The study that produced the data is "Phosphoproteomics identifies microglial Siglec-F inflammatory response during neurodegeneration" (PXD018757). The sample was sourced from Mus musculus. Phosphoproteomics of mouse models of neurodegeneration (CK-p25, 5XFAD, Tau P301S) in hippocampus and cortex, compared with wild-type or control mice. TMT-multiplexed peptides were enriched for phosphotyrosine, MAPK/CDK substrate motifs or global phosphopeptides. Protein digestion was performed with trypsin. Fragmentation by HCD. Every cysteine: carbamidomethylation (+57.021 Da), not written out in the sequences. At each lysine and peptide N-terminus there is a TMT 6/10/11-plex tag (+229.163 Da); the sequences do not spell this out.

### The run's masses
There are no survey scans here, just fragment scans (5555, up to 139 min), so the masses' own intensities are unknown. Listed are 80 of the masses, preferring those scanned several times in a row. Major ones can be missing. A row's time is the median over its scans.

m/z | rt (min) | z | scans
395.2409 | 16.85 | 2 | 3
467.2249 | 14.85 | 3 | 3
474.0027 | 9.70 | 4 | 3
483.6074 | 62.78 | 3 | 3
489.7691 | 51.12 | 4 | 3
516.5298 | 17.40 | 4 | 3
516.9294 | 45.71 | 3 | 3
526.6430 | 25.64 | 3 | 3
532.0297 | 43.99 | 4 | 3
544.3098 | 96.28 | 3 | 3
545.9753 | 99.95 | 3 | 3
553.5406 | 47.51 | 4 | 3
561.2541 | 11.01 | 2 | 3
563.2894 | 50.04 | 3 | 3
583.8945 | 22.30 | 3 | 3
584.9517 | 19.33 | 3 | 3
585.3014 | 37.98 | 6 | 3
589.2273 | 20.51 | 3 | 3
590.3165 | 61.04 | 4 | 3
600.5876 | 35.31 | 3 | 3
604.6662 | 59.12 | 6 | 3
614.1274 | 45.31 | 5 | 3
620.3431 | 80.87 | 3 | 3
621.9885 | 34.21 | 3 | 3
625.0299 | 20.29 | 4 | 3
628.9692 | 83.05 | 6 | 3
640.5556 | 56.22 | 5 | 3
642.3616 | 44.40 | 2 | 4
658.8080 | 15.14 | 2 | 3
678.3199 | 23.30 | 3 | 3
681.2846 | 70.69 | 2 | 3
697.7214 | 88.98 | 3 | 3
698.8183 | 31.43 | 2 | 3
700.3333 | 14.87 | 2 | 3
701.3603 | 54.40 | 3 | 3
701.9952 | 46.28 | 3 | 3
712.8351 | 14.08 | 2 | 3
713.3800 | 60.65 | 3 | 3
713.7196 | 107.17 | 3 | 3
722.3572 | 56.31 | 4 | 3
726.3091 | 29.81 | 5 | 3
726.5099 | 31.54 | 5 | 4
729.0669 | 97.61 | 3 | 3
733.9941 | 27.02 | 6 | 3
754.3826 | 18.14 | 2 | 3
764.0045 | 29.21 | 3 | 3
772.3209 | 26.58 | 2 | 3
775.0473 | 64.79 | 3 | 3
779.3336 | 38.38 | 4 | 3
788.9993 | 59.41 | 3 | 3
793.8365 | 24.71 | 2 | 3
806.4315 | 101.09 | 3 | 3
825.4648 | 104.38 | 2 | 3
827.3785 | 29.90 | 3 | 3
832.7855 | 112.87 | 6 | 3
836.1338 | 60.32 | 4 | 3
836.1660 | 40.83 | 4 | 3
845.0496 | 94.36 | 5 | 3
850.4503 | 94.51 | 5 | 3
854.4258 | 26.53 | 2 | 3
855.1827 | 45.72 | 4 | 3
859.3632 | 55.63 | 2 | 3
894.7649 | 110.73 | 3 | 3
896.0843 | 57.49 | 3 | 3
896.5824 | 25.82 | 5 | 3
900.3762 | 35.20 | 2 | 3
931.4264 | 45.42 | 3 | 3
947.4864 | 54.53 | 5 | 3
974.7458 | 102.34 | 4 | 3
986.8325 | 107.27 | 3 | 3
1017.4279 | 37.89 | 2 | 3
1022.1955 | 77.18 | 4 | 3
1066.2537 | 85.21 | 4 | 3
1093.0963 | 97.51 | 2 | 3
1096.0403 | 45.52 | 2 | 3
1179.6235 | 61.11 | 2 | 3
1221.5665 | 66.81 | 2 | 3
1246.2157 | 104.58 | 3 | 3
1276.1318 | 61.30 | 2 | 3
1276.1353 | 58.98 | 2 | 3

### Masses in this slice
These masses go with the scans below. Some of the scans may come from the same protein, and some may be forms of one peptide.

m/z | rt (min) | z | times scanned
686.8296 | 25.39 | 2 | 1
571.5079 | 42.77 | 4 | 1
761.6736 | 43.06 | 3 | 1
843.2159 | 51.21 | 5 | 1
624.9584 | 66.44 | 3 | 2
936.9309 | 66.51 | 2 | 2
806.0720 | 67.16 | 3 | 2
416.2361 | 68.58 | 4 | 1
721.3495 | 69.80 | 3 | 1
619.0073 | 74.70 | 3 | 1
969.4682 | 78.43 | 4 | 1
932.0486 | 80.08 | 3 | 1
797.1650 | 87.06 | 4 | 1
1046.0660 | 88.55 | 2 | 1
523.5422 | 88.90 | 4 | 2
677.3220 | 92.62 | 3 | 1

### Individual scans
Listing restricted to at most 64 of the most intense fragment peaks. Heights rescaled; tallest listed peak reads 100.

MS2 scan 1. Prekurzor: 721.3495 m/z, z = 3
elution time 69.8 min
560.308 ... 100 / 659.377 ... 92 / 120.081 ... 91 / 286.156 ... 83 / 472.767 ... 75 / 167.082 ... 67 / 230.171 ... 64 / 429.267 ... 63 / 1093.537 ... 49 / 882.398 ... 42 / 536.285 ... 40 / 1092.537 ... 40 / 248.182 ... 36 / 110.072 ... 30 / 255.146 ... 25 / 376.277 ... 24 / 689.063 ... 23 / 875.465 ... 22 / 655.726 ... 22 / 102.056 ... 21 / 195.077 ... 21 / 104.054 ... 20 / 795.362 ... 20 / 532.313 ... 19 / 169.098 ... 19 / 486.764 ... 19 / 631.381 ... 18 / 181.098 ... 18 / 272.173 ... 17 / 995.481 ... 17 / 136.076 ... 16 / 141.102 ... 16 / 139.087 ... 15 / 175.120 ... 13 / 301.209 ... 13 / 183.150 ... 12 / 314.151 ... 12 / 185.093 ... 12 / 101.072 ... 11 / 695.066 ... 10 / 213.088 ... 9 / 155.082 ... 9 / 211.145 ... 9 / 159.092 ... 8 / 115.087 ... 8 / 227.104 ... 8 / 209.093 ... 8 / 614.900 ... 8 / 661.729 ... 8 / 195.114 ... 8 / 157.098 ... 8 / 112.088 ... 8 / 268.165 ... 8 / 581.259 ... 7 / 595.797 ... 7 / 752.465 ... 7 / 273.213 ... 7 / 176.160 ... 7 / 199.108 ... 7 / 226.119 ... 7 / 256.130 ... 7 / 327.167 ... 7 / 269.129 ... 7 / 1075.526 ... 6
Shortlist: {"AQMVFS[Phospho]PPLSGSDTYPR": "very strong, 99%"}
Assigned peaks: 101.072 (imm(Q)), 104.054 (imm(M)), 112.088 (imm(R-NH3)), 120.081 (imm(F)), 136.076 (imm(Y)), 175.120 (y1+), 183.150 (PL-CO internal), 195.114 (PP internal), 211.145 (PL internal), 230.171 (intact tag), 255.146 (y2-NH3+), 272.173 (y2+), 273.213 (a1+), 301.209 (b1+), 429.267 (b2+), 532.313 (a3+), 536.285 (y4+), 560.308 (b3+), 631.381 (a4+), 659.377 (b4+), 795.362 (y7+), 875.465 (b6-H3PO4+), 882.398 (y8+), 995.481 (y9+), 1092.537 (y10+), 1093.537 (y10+ isotope)

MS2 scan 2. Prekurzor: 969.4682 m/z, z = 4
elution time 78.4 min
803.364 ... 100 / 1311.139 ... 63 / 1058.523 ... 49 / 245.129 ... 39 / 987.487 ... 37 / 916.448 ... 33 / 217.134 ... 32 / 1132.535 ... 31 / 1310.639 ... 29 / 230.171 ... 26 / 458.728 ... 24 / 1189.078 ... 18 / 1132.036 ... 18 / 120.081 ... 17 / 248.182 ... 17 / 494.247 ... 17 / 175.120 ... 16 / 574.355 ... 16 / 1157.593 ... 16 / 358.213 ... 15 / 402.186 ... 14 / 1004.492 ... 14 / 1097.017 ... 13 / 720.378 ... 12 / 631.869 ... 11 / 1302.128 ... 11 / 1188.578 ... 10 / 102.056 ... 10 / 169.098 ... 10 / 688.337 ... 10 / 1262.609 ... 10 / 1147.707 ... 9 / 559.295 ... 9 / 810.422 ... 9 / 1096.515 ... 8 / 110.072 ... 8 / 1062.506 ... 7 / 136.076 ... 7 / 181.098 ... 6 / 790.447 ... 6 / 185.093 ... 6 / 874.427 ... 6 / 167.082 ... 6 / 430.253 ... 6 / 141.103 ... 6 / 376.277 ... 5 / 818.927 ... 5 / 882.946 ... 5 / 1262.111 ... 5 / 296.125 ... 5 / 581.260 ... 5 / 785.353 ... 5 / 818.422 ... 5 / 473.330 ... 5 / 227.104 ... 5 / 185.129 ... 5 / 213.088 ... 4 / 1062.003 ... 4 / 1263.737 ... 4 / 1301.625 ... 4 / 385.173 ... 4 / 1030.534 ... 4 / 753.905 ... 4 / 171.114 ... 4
Shortlist: {"AEEEDLAAVPFLAS[Phospho]DNEEEEDDKGSTGSLIR": "very strong, 99%"}
Assigned peaks: 102.056 (imm(E)), 120.081 (imm(F)), 171.114 (AV internal), 175.120 (y1+), 185.129 (LA internal), 217.134 (PF-CO internal), 230.171 (intact tag), 245.129 (PF internal), 358.213 (y7-H2O++), 430.253 (b2+), 559.295 (b3+), 574.355 (y9++), 631.869 (y10++), 688.337 (b4+), 753.905 (y12++), 785.353 (b5-H2O+), 790.447 (y8+), 803.364 (b5+), 818.422 (y13++), 818.927 (y13++ isotope), 874.427 (y14-NH3++), 882.946 (y14++), 916.448 (b6+), 987.487 (b7+), 1004.492 (y16++), 1030.534 (a8+), 1058.523 (b8+), 1062.003 (y17++), 1062.506 (y17++ isotope), 1096.515 (y18-H3PO4++), 1097.017 (y18-H3PO4++ isotope), 1132.036 (y19-H3PO4++), 1132.535 (y19-H3PO4++ isotope), 1147.707 (y9+), 1157.593 (b9+), 1188.578 (y20-H3PO4++), 1189.078 (y20-H3PO4++ isotope), 1262.111 (y21-H3PO4++), 1262.609 (y21-H3PO4++ isotope), 1310.639 (y22-H3PO4++), 1311.139 (y22-H3PO4++ isotope)

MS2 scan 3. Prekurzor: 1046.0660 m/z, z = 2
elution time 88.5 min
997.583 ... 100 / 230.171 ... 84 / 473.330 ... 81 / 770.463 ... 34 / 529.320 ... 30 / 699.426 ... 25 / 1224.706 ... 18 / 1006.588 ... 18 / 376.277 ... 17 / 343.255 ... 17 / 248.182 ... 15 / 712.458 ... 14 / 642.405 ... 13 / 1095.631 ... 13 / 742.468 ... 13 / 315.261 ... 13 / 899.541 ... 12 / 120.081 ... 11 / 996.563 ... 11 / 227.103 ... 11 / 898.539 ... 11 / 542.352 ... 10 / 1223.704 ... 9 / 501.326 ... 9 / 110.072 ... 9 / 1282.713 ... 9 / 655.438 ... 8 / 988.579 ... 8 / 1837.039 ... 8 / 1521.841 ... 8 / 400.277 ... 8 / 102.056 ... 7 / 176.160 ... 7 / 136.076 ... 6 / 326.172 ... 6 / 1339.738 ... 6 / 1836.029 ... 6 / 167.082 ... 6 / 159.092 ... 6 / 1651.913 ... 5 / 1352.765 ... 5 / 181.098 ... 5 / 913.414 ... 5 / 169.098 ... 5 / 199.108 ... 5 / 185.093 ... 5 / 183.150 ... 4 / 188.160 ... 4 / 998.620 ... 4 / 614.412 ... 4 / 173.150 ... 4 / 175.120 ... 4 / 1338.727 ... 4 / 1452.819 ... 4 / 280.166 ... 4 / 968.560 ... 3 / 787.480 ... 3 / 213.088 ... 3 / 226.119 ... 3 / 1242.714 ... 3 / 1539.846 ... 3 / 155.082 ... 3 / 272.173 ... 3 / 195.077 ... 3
Shortlist: {"IGELGAPEVWGLS[Phospho]PK": "strong, 90%"}
Assigned peaks: 102.056 (imm(E)), 159.092 (imm(W)), 169.098 (AP internal), 199.108 (PE-CO internal), 226.119 (GAP internal), 227.103 (PE internal), 230.171 (intact tag), 315.261 (a1+), 326.172 (PEV internal), 343.255 (b1+), 376.277 (y1+), 400.277 (b2+), 473.330 (y2+), 501.326 (a3+), 529.320 (b3+), 542.352 (y3-H3PO4+), 614.412 (a4+), 642.405 (b4+), 655.438 (y4-H3PO4+), 699.426 (b5+), 712.458 (y5-H3PO4+), 742.468 (a6+), 770.463 (b6+), 898.539 (y6-H3PO4+), 899.541 (y6-H3PO4+ isotope), 968.560 (a8+), 996.563 (b8+), 1095.631 (b9+), 1223.704 (y9-H3PO4+), 1338.727 (b11+), 1339.738 (b11+ isotope)

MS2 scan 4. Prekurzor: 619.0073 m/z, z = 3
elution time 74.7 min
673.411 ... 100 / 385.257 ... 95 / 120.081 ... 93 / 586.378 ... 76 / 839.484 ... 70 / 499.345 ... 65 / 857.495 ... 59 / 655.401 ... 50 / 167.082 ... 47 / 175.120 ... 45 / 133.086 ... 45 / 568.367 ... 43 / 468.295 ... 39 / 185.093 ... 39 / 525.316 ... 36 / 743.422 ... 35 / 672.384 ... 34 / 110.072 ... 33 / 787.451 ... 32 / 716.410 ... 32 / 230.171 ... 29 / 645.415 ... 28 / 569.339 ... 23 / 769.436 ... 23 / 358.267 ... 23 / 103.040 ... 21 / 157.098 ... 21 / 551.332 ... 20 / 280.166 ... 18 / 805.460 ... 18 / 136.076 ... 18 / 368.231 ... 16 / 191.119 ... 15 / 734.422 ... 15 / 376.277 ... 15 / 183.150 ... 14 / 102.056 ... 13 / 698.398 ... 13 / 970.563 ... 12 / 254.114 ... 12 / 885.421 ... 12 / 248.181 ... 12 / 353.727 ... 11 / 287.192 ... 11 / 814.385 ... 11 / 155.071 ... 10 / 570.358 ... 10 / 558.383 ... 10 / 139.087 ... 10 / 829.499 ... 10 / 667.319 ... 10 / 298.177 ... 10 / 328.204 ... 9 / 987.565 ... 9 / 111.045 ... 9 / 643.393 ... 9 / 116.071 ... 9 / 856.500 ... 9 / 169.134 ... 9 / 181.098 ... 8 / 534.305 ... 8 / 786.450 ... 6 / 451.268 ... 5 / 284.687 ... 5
Shortlist: {"GVLSSPSLAFTT[Phospho]PIR": "strong, 95%"}
Assigned peaks: 120.081 (imm(F)), 157.098 (SP-CO internal), 167.082 (SP-H2O internal), 175.120 (y1+), 185.093 (SP internal), 230.171 (intact tag), 280.166 (PSL-H2O internal), 287.192 (b1+), 298.177 (PSL internal), 358.267 (a2+), 368.231 (y3-NH3+), 385.257 (y3+), 468.295 (y4-H3PO4+), 499.345 (b3+), 558.383 (a4+), 568.367 (b4-H2O+), 569.339 (y5-H3PO4+), 586.378 (b4+), 645.415 (a5+), 655.401 (b5-H2O+), 667.319 (y5+), 673.411 (b5+), 716.410 (y6-H3PO4+), 787.451 (y7-H3PO4+), 814.385 (y6+), 829.499 (a7+), 839.484 (b7-H2O+), 857.495 (b7+), 885.421 (y7+), 987.565 (y9-H3PO4+)

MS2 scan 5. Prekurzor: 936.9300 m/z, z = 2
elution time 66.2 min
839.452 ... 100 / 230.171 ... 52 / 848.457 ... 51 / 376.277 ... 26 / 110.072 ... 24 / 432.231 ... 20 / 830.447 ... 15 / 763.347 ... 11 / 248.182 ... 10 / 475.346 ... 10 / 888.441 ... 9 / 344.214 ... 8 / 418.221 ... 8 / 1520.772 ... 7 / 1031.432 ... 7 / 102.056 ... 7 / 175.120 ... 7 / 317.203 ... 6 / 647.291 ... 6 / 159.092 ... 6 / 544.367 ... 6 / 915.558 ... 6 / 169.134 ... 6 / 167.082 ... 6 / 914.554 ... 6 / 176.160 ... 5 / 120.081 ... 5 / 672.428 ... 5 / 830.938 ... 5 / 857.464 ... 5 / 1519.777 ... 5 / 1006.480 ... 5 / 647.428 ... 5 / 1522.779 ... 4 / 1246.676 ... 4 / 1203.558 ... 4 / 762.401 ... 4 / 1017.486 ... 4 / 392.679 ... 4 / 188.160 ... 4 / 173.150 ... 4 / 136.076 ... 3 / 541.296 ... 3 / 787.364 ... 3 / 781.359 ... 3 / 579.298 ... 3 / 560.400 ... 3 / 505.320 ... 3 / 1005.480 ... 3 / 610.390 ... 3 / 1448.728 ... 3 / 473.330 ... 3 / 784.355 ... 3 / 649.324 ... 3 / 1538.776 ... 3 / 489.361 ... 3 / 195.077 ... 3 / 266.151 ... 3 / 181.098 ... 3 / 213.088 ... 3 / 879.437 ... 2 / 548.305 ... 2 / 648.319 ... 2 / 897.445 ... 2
Shortlist: {"SDFS[Phospho]DLEQS[Phospho]VK": "very strong, 99%"}
Assigned peaks: 102.056 (imm(E)), 120.081 (imm(F)), 230.171 (intact tag), 317.203 (b1+), 376.277 (y1+), 432.231 (b2+), 475.346 (y2+), 544.367 (y3-H3PO4+), 579.298 (b3+), 648.319 (b4-H3PO4+), 672.428 (y4-H3PO4+), 763.347 (b5-H3PO4+), 914.554 (y6-H3PO4+), 915.558 (y6-H3PO4+ isotope), 1005.480 (b7-H3PO4+)

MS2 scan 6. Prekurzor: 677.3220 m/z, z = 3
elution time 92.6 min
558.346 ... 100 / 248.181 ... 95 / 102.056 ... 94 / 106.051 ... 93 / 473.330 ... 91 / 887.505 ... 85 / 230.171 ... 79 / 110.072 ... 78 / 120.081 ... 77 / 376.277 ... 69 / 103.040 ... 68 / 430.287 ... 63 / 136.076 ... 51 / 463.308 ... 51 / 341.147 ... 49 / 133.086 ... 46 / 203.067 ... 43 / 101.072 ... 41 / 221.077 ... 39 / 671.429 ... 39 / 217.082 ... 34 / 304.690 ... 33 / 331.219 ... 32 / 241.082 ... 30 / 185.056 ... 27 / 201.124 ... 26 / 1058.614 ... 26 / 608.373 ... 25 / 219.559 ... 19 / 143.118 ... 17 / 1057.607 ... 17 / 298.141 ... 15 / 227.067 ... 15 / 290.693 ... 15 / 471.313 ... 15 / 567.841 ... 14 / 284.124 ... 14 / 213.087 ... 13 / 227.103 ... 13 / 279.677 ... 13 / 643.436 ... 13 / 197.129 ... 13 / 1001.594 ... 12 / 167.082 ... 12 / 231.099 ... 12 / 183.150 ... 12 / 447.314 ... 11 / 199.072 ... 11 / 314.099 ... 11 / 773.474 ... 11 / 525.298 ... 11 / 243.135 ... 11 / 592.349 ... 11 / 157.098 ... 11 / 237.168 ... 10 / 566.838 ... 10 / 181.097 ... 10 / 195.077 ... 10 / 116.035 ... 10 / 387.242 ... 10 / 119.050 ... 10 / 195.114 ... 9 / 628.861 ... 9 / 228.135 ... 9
Shortlist: {"TVQLTDLGVS[Phospho]DLEEDS": "strong, 95%"}
Assigned peaks: 101.072 (imm(Q)), 102.056 (imm(E)), 106.051 (y1+), 203.067 (y2-H2O+), 221.077 (y2+), 230.171 (intact tag), 331.219 (b1+), 430.287 (b2+), 558.346 (b3+), 643.436 (a4+), 671.429 (b4+), 887.505 (b6+), 1057.607 (b8+)

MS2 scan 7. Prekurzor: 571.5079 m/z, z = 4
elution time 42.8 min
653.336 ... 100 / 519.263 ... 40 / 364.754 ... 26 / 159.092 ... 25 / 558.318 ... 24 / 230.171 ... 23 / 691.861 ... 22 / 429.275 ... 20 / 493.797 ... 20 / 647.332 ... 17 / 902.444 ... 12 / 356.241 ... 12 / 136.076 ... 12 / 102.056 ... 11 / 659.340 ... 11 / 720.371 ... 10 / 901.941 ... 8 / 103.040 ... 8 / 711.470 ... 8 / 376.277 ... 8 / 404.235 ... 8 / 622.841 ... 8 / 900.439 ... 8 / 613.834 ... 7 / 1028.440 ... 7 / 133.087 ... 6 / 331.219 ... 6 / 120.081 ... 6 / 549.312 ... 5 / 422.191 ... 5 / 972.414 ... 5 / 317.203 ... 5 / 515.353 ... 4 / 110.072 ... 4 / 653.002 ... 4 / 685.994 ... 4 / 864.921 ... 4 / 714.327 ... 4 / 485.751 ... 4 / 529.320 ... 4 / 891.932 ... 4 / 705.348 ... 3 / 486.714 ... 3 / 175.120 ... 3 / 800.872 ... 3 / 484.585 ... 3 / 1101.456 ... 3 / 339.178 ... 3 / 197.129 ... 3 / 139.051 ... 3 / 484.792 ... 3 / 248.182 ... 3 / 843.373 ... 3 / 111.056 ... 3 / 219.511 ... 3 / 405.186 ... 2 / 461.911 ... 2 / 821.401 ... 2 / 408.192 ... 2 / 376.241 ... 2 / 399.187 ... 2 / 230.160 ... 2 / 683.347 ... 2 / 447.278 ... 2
Shortlist: {"SSDWS[Phospho]S[Phospho]EEEEPVRK": "very strong, 99%"}
Assigned peaks: 102.056 (imm(E)), 159.092 (imm(W)), 230.171 (intact tag), 317.203 (b1+), 356.241 (y4-NH3++), 364.754 (y4++), 376.241 (a2+), 376.277 (y1+), 404.235 (b2+), 429.275 (y5++), 484.792 (y6-H2O++), 493.797 (y6++), 515.353 (y2-NH3+), 519.263 (b3+), 549.312 (y7-H2O++), 558.318 (y7++), 613.834 (y8-H2O++), 622.841 (y8++), 705.348 (b4+), 711.470 (y4-NH3+)

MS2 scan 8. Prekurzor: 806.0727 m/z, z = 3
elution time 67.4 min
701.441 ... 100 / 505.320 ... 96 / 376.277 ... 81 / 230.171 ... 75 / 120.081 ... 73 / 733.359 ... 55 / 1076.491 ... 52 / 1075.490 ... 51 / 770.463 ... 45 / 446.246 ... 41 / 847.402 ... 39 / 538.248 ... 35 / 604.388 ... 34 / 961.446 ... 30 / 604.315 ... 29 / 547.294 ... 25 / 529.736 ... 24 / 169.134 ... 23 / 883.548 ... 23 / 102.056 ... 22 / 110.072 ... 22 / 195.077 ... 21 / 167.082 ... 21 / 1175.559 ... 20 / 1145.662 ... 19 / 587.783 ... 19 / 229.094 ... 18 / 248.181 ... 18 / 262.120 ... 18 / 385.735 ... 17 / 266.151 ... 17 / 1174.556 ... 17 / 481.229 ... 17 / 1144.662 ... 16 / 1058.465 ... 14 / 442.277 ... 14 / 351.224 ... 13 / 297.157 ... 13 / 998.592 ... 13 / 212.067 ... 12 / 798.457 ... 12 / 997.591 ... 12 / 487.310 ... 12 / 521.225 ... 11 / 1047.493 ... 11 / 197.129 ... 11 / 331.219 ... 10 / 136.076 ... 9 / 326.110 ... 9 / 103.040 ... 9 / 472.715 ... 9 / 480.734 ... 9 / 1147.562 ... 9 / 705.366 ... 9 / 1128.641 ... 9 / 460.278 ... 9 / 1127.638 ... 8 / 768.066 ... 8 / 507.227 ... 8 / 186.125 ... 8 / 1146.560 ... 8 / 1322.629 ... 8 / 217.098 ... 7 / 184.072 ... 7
Shortlist: {"TDTGENNNVFNLS[Phospho]PVEK": "very strong, 99%"}
Assigned peaks: 102.056 (imm(E)), 120.081 (imm(F)), 169.134 (PV-CO internal), 197.129 (PV internal), 229.094 (NN internal), 230.171 (intact tag), 262.120 (FN internal), 331.219 (b1+), 351.224 (y4++), 376.277 (y1+), 385.735 (y5-H3PO4++), 442.277 (y6-H3PO4++), 446.246 (b2+), 487.310 (y2-H2O+), 505.320 (y2+), 547.294 (b3+), 604.315 (b4+), 604.388 (y3+), 701.441 (y4+), 705.366 (a5+), 733.359 (b5+), 770.463 (y5-H3PO4+), 847.402 (b6+), 883.548 (y6-H3PO4+), 961.446 (b7+), 997.591 (y7-H3PO4+), 998.592 (y7-H3PO4+ isotope), 1047.493 (a8+), 1058.465 (b8-NH3+), 1075.490 (b8+), 1076.491 (b8+ isotope), 1144.662 (y8-H3PO4+), 1145.662 (y8-H3PO4+ isotope), 1146.560 (a9+), 1147.562 (a9+ isotope), 1174.556 (b9+), 1175.559 (b9+ isotope)

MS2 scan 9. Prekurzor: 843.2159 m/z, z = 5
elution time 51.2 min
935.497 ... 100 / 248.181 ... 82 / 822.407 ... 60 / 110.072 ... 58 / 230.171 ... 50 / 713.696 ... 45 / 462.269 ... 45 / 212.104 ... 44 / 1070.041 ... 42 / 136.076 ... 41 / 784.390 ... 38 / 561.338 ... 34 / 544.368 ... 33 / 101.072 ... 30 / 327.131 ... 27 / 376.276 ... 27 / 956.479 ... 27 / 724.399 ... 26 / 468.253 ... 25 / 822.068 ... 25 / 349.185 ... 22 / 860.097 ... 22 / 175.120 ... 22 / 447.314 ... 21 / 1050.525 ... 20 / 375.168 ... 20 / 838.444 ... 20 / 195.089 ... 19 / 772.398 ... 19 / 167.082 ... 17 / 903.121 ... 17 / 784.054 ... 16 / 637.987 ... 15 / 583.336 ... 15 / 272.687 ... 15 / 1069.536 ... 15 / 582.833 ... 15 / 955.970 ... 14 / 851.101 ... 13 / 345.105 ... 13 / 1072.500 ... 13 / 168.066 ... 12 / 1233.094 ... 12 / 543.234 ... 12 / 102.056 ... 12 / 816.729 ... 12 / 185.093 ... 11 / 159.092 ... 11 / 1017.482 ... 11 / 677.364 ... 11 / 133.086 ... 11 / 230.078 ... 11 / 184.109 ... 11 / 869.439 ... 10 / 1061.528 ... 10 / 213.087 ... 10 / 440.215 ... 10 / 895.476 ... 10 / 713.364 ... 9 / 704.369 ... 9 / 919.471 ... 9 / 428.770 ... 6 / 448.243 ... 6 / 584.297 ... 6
Shortlist: {"HGGYQPSDEHKTDLNPDNLQGGDDLDPNYVLSSR": "strong, 90%"}
Assigned peaks: 101.072 (imm(Q)), 102.056 (imm(E)), 110.072 (imm(H)), 136.076 (imm(Y)), 175.120 (y1+), 230.078 (GGD internal), 230.171 (intact tag), 327.131 (NPD internal), 345.105 (GGDD internal), 349.185 (y3+), 375.168 (PNY internal), 440.215 (DLNP internal), 462.269 (y4+), 468.253 (y8++), 561.338 (y5+), 713.364 (b15+++), 724.399 (y6+), 772.398 (b5+), 784.054 (b17+++), 784.390 (b17+++ isotope), 822.068 (b18+++), 822.407 (b18+++ isotope), 838.444 (y7+), 869.439 (b6+), 935.497 (y8+), 955.970 (b13++), 956.479 (b7+), 1050.525 (y9+), 1069.536 (b15++)

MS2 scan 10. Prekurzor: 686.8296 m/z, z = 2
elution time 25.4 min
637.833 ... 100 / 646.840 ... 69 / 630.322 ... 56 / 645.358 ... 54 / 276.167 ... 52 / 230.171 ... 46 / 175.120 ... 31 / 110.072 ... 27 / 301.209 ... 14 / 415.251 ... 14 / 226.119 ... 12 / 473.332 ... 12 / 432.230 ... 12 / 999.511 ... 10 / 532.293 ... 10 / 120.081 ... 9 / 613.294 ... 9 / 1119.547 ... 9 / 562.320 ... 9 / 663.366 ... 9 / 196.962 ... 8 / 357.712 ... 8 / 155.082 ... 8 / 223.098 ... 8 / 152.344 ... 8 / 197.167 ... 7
Shortlist: {"ANFT[Phospho]PQETR": "very strong, 99%"}
Assigned peaks: 120.081 (imm(F)), 175.120 (y1+), 226.119 (PQ internal), 230.171 (intact tag), 276.167 (y2+), 301.209 (b1+), 415.251 (b2+), 562.320 (b3+), 613.294 (y5-NH3+), 630.322 (y5+), 645.358 (b4-H3PO4+), 999.511 (b7-H3PO4+)

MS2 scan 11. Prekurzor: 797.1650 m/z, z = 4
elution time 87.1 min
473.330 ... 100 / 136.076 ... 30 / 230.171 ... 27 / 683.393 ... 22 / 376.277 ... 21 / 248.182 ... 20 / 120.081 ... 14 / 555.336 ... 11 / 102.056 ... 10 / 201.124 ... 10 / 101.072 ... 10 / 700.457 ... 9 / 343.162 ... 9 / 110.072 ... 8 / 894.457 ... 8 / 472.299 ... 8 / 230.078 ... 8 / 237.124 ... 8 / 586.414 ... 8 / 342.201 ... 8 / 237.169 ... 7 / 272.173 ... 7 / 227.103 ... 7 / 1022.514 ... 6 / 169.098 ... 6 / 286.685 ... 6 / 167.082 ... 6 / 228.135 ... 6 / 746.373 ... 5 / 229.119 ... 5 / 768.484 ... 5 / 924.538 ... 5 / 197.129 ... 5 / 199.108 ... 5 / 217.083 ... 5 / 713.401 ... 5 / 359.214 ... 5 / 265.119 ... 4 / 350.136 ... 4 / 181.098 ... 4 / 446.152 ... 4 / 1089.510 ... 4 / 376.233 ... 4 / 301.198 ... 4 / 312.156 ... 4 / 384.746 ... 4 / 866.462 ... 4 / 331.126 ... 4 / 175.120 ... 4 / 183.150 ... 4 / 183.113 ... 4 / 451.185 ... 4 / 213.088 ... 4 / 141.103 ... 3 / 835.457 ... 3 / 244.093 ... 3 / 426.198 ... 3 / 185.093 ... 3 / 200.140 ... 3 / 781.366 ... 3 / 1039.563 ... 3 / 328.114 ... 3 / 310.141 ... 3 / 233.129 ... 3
Shortlist: {"EIT[Phospho]QIQDTNDINDITYADLNLPK": "very strong, 99%"}
Assigned peaks: 101.072 (imm(Q)), 102.056 (imm(E)), 136.076 (imm(Y)), 200.140 (IN-CO internal), 201.124 (DI-CO internal), 217.083 (DT internal), 228.135 (IN internal), 229.119 (DI internal), 230.078 (ND internal), 230.171 (intact tag), 237.124 (TY-CO internal), 237.169 (y2++), 244.093 (QD internal), 265.119 (TY internal), 331.126 (DTN internal), 343.162 (NDI internal), 350.136 (YAD internal), 359.214 (b1+), 376.277 (y1+), 446.152 (DTND internal), 451.185 (TYAD internal), 472.299 (b2+), 473.330 (y2+), 555.336 (b3-H3PO4+), 586.414 (y3+), 683.393 (b4-H3PO4+), 700.457 (y4+), 781.366 (b4+), 866.462 (a5+), 894.457 (b5+), 924.538 (b6-H3PO4+), 1022.514 (b6+), 1039.563 (b7-H3PO4+)

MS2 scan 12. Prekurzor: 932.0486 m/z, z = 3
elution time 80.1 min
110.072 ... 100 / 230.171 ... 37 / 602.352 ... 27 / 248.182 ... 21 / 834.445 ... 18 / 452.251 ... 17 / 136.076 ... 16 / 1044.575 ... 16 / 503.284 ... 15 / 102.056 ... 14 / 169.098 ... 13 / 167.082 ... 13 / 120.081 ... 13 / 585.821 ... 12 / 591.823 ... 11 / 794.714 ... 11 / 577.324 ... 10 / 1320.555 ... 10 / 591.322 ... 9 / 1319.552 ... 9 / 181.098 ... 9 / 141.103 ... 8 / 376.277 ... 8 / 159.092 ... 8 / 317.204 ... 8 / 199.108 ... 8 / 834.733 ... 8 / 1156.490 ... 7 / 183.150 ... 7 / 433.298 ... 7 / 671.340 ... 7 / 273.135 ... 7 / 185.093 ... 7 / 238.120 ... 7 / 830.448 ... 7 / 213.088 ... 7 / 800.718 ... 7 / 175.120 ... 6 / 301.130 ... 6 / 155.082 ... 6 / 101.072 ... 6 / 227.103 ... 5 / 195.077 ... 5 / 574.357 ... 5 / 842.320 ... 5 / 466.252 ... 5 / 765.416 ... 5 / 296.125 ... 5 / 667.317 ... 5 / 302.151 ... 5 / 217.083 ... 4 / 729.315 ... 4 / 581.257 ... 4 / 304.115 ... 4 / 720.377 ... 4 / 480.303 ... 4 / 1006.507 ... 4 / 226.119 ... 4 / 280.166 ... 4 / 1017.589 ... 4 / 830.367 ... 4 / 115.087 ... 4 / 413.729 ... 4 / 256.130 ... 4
Shortlist: {"SWVYS[Phospho]PLHY[Phospho]SARPAS[Phospho]DGESDT": "very weak, 15%", "SWVYS[Phospho]PLHY[Phospho]S[Phospho]ARPASDGESDT": "very weak, 15%", "SWVYS[Phospho]PLHYS[Phospho]ARPAS[Phospho]DGESDT": "very weak, 10%"}
Too few site-determining ions to place the modification firmly.
Assigned peaks under the best match: 102.056 (y1-H2O+), 110.072 (imm(H)), 136.076 (imm(Y)), 159.092 (imm(W)), 217.083 (y2-H2O+), 230.171 (intact tag), 304.115 (y3-H2O+), 317.204 (b1+), 503.284 (b2+), 574.357 (a3+), 591.322 (b8-H3PO4++), 591.823 (b8-H3PO4++ isotope), 602.352 (b3+), 765.416 (b4+), 834.445 (b5-H3PO4+), 1044.575 (b7-H3PO4+)

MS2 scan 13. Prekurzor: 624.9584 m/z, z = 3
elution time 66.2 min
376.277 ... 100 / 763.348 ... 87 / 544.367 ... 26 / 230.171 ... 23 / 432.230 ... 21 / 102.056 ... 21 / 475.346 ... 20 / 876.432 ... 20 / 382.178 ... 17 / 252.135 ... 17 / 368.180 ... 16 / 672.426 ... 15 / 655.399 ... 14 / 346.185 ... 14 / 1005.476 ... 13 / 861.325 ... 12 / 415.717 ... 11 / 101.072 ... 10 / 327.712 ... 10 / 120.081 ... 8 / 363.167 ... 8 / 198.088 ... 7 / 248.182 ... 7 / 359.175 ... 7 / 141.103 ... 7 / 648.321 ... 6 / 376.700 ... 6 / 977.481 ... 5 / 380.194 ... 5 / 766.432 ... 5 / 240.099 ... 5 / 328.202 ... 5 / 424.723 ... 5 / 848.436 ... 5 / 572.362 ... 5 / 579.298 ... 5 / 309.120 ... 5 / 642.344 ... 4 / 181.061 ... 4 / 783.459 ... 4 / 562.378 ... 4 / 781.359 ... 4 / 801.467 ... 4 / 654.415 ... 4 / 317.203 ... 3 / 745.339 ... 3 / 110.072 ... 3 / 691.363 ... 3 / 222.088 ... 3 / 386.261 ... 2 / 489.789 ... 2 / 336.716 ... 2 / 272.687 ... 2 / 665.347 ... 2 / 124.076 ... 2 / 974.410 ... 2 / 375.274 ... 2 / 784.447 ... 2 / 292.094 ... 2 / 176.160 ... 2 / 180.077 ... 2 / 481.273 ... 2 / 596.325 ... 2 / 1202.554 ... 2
The same neutral mass as scan 5, at another charge and at about the same time. Shared peaks include that scan's b1+, b2+, b3+, y1+ and y2+.
Shortlist: {"SDFS[Phospho]DLEQS[Phospho]VK": "very strong, 99%"}
Assigned peaks: 101.072 (imm(Q)), 102.056 (imm(E)), 120.081 (imm(F)), 230.171 (intact tag), 272.687 (y3-H3PO4++), 317.203 (b1+), 336.716 (y4-H3PO4++), 376.277 (y1+), 376.700 (y4-H2O++), 432.230 (b2+), 475.346 (y2+), 544.367 (y3-H3PO4+), 579.298 (b3+), 642.344 (y3+), 648.321 (b4-H3PO4+), 672.426 (y4-H3PO4+), 763.348 (b5-H3PO4+), 801.467 (y5-H3PO4+), 861.325 (b5+), 876.432 (b6-H3PO4+), 974.410 (b6+), 1005.476 (b7-H3PO4+)

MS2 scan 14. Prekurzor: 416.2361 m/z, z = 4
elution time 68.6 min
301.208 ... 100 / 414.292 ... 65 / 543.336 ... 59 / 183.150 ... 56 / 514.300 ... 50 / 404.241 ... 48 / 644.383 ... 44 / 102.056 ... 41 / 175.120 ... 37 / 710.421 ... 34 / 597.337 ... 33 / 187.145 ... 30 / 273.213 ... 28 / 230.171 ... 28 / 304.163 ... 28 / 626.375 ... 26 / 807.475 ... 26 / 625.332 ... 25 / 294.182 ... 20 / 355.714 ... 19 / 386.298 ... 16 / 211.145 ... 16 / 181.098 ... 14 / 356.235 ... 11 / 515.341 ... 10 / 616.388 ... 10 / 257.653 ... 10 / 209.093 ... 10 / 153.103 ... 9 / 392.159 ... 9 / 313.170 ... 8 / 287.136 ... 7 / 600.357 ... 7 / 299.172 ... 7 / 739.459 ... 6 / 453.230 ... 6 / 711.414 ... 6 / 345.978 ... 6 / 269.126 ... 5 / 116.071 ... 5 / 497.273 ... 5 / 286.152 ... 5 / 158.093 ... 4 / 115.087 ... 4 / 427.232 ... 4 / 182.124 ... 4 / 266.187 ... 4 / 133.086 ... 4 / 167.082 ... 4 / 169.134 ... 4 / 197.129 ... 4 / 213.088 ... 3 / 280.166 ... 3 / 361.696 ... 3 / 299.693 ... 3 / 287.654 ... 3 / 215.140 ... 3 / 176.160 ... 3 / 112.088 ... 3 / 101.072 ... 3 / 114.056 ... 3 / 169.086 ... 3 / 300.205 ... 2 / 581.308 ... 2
Shortlist: {"ALETIPIT[Phospho]PIER": "very strong, 99%"}
Assigned peaks: 102.056 (imm(E)), 112.088 (imm(R-NH3)), 158.093 (y1-NH3+), 175.120 (y1+), 183.150 (IP-CO internal), 187.145 (TI-CO internal), 197.129 (TI-H2O internal), 211.145 (IP internal), 215.140 (TI internal), 230.171 (intact tag), 257.653 (y4++), 273.213 (a1+), 286.152 (y2-H2O+), 287.136 (y2-NH3+), 299.172 (y5-H3PO4++), 301.208 (b1+), 304.163 (y2+), 355.714 (y6-H3PO4++), 386.298 (a2+), 392.159 (PIT[Phospho] internal), 404.241 (y7-H3PO4++), 414.292 (b2+), 453.230 (y7++), 497.273 (y4-NH3+), 514.300 (y4+), 515.341 (a3+), 543.336 (b3+), 597.337 (y5-H3PO4+), 616.388 (a4+), 626.375 (b4-H2O+), 644.383 (b4+), 710.421 (y6-H3PO4+), 739.459 (b5-H2O+), 807.475 (y7-H3PO4+)

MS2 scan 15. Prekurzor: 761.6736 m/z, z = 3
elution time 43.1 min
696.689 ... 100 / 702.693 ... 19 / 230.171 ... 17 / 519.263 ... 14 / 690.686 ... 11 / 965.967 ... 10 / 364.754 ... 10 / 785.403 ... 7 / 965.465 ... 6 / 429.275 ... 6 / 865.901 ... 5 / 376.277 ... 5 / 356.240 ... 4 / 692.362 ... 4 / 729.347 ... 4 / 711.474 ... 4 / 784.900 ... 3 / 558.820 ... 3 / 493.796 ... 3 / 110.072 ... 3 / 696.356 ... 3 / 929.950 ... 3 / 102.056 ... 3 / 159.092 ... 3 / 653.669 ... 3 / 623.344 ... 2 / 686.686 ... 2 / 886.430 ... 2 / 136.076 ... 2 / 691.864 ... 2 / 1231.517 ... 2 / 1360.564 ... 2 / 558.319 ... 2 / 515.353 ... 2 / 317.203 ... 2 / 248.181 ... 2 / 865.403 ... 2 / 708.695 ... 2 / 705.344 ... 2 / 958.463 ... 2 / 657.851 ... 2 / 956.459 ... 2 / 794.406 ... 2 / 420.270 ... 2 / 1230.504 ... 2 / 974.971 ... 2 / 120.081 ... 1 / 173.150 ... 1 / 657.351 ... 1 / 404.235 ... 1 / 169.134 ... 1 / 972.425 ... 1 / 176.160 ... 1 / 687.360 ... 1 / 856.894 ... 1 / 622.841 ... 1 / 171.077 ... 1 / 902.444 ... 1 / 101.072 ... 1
The same neutral mass as scan 7, at another charge and at about the same time. Recurring here: scan 7's b3+, b4+, y1+, y4++, y5++, y6++, y7++ and y8++.
Shortlist: {"SSDWS[Phospho]S[Phospho]EEEEPVRK": "very strong, 99%"}
Assigned peaks: 102.056 (imm(E)), 159.092 (imm(W)), 230.171 (intact tag), 317.203 (b1+), 356.240 (y4-NH3++), 364.754 (y4++), 376.277 (y1+), 404.235 (b2+), 420.270 (y5-H2O++), 429.275 (y5++), 493.796 (y6++), 515.353 (y2-NH3+), 519.263 (b3+), 558.319 (y7++), 622.841 (y8++), 657.351 (y9-H3PO4++), 657.851 (y9-H3PO4++ isotope), 705.344 (b4+), 711.474 (y4-NH3+)

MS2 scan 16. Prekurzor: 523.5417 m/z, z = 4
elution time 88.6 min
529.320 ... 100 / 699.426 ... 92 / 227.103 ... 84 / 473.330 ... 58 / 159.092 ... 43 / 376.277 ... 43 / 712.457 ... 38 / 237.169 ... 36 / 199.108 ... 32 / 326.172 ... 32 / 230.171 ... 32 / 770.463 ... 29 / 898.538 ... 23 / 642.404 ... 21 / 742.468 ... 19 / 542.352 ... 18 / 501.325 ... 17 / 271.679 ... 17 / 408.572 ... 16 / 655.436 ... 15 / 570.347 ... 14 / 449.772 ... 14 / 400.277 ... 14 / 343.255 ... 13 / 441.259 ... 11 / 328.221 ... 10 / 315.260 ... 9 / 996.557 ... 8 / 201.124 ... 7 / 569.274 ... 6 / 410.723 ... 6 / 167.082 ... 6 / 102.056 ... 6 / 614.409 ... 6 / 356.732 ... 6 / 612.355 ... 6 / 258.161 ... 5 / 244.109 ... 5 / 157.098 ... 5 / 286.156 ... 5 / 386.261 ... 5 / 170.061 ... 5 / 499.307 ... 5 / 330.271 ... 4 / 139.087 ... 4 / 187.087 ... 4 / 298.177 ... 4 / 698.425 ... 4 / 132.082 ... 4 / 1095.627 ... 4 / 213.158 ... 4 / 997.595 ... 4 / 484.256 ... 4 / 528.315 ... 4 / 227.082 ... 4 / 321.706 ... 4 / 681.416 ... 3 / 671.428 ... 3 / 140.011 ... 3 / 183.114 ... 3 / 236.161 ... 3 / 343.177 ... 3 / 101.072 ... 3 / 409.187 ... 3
The same neutral mass as scan 3, in a different charge state and at about the same time. Recurring here: that scan's b3+, b4+, b5+, b6+, b8+, b9+, y1+ and y2+.
Shortlist: {"IGELGAPEVWGLS[Phospho]PK": "very strong, 99%"}
Assigned peaks: 102.056 (imm(E)), 159.092 (imm(W)), 199.108 (PE-CO internal), 227.103 (PE internal), 230.171 (intact tag), 237.169 (y2++), 244.109 (WG internal), 258.161 (VW-CO internal), 271.679 (y3-H3PO4++), 286.156 (VW internal), 315.260 (a1+), 326.172 (PEV internal), 328.221 (y4-H3PO4++), 343.177 (VWG internal), 343.255 (b1+), 356.732 (y5-H3PO4++), 376.277 (y1+), 400.277 (b2+), 449.772 (y6-H3PO4++), 473.330 (y2+), 499.307 (y7-H3PO4++), 501.325 (a3+), 529.320 (b3+), 542.352 (y3-H3PO4+), 569.274 (PEVWG internal), 612.355 (y9-H3PO4++), 614.409 (a4+), 642.404 (b4+), 655.436 (y4-H3PO4+), 671.428 (a5+), 681.416 (b5-H2O+), 699.426 (b5+), 712.457 (y5-H3PO4+), 742.468 (a6+), 770.463 (b6+), 898.538 (y6-H3PO4+), 996.557 (b8+), 1095.627 (b9+)

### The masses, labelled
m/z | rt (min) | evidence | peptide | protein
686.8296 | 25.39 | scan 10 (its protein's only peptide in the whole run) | ANFT[Phospho]PQETR | Bcas1 (rests on one peptide)
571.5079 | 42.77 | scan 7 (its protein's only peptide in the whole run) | SSDWS[Phospho]S[Phospho]EEEEPVRK | Atl1 (rests on one peptide)
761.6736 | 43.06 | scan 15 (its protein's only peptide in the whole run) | SSDWS[Phospho]S[Phospho]EEEEPVRK | Atl1 (rests on one peptide)
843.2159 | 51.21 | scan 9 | HGGYQPSDEHKTDLNPDNLQGGDDLDPNYVLSSR | Ckb
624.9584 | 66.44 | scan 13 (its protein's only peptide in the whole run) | SDFS[Phospho]DLEQS[Phospho]VK | Sema4d (rests on one peptide)
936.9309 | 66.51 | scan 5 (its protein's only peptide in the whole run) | SDFS[Phospho]DLEQS[Phospho]VK | Sema4d (rests on one peptide)
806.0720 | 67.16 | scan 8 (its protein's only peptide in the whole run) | TDTGENNNVFNLS[Phospho]PVEK | Pitpnm2 (rests on one peptide)
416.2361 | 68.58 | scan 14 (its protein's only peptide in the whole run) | ALETIPIT[Phospho]PIER | Bltp1 (rests on one peptide)
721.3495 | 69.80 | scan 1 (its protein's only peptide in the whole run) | AQMVFS[Phospho]PPLSGSDTYPR | Pak5 (rests on one peptide)
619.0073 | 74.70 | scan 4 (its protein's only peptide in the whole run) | GVLSSPSLAFTT[Phospho]PIR | Nup35 (rests on one peptide)
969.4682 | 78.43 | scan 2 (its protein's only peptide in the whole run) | AEEEDLAAVPFLAS[Phospho]DNEEEEDDKGSTGSLIR | Herc2 (rests on one peptide)
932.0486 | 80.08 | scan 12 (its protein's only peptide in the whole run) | SWVYS[Phospho]PLHY[Phospho]SARPAS[Phospho]DGESDT (only a guess) | Pip5k1c, if the peptide is right (rests on one peptide)
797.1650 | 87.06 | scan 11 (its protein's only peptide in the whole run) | EIT[Phospho]QIQDTNDINDITYADLNLPK | Ptpns1 (rests on one peptide)
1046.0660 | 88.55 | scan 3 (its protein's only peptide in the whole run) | IGELGAPEVWGLS[Phospho]PK | Nkapl (or a close relative) (rests on one peptide)
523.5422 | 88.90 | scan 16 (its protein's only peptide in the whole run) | IGELGAPEVWGLS[Phospho]PK | Nkapl (or a close relative) (rests on one peptide)
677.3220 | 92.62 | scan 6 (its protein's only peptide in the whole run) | TVQLTDLGVS[Phospho]DLEEDS | Ddx55 (rests on one peptide)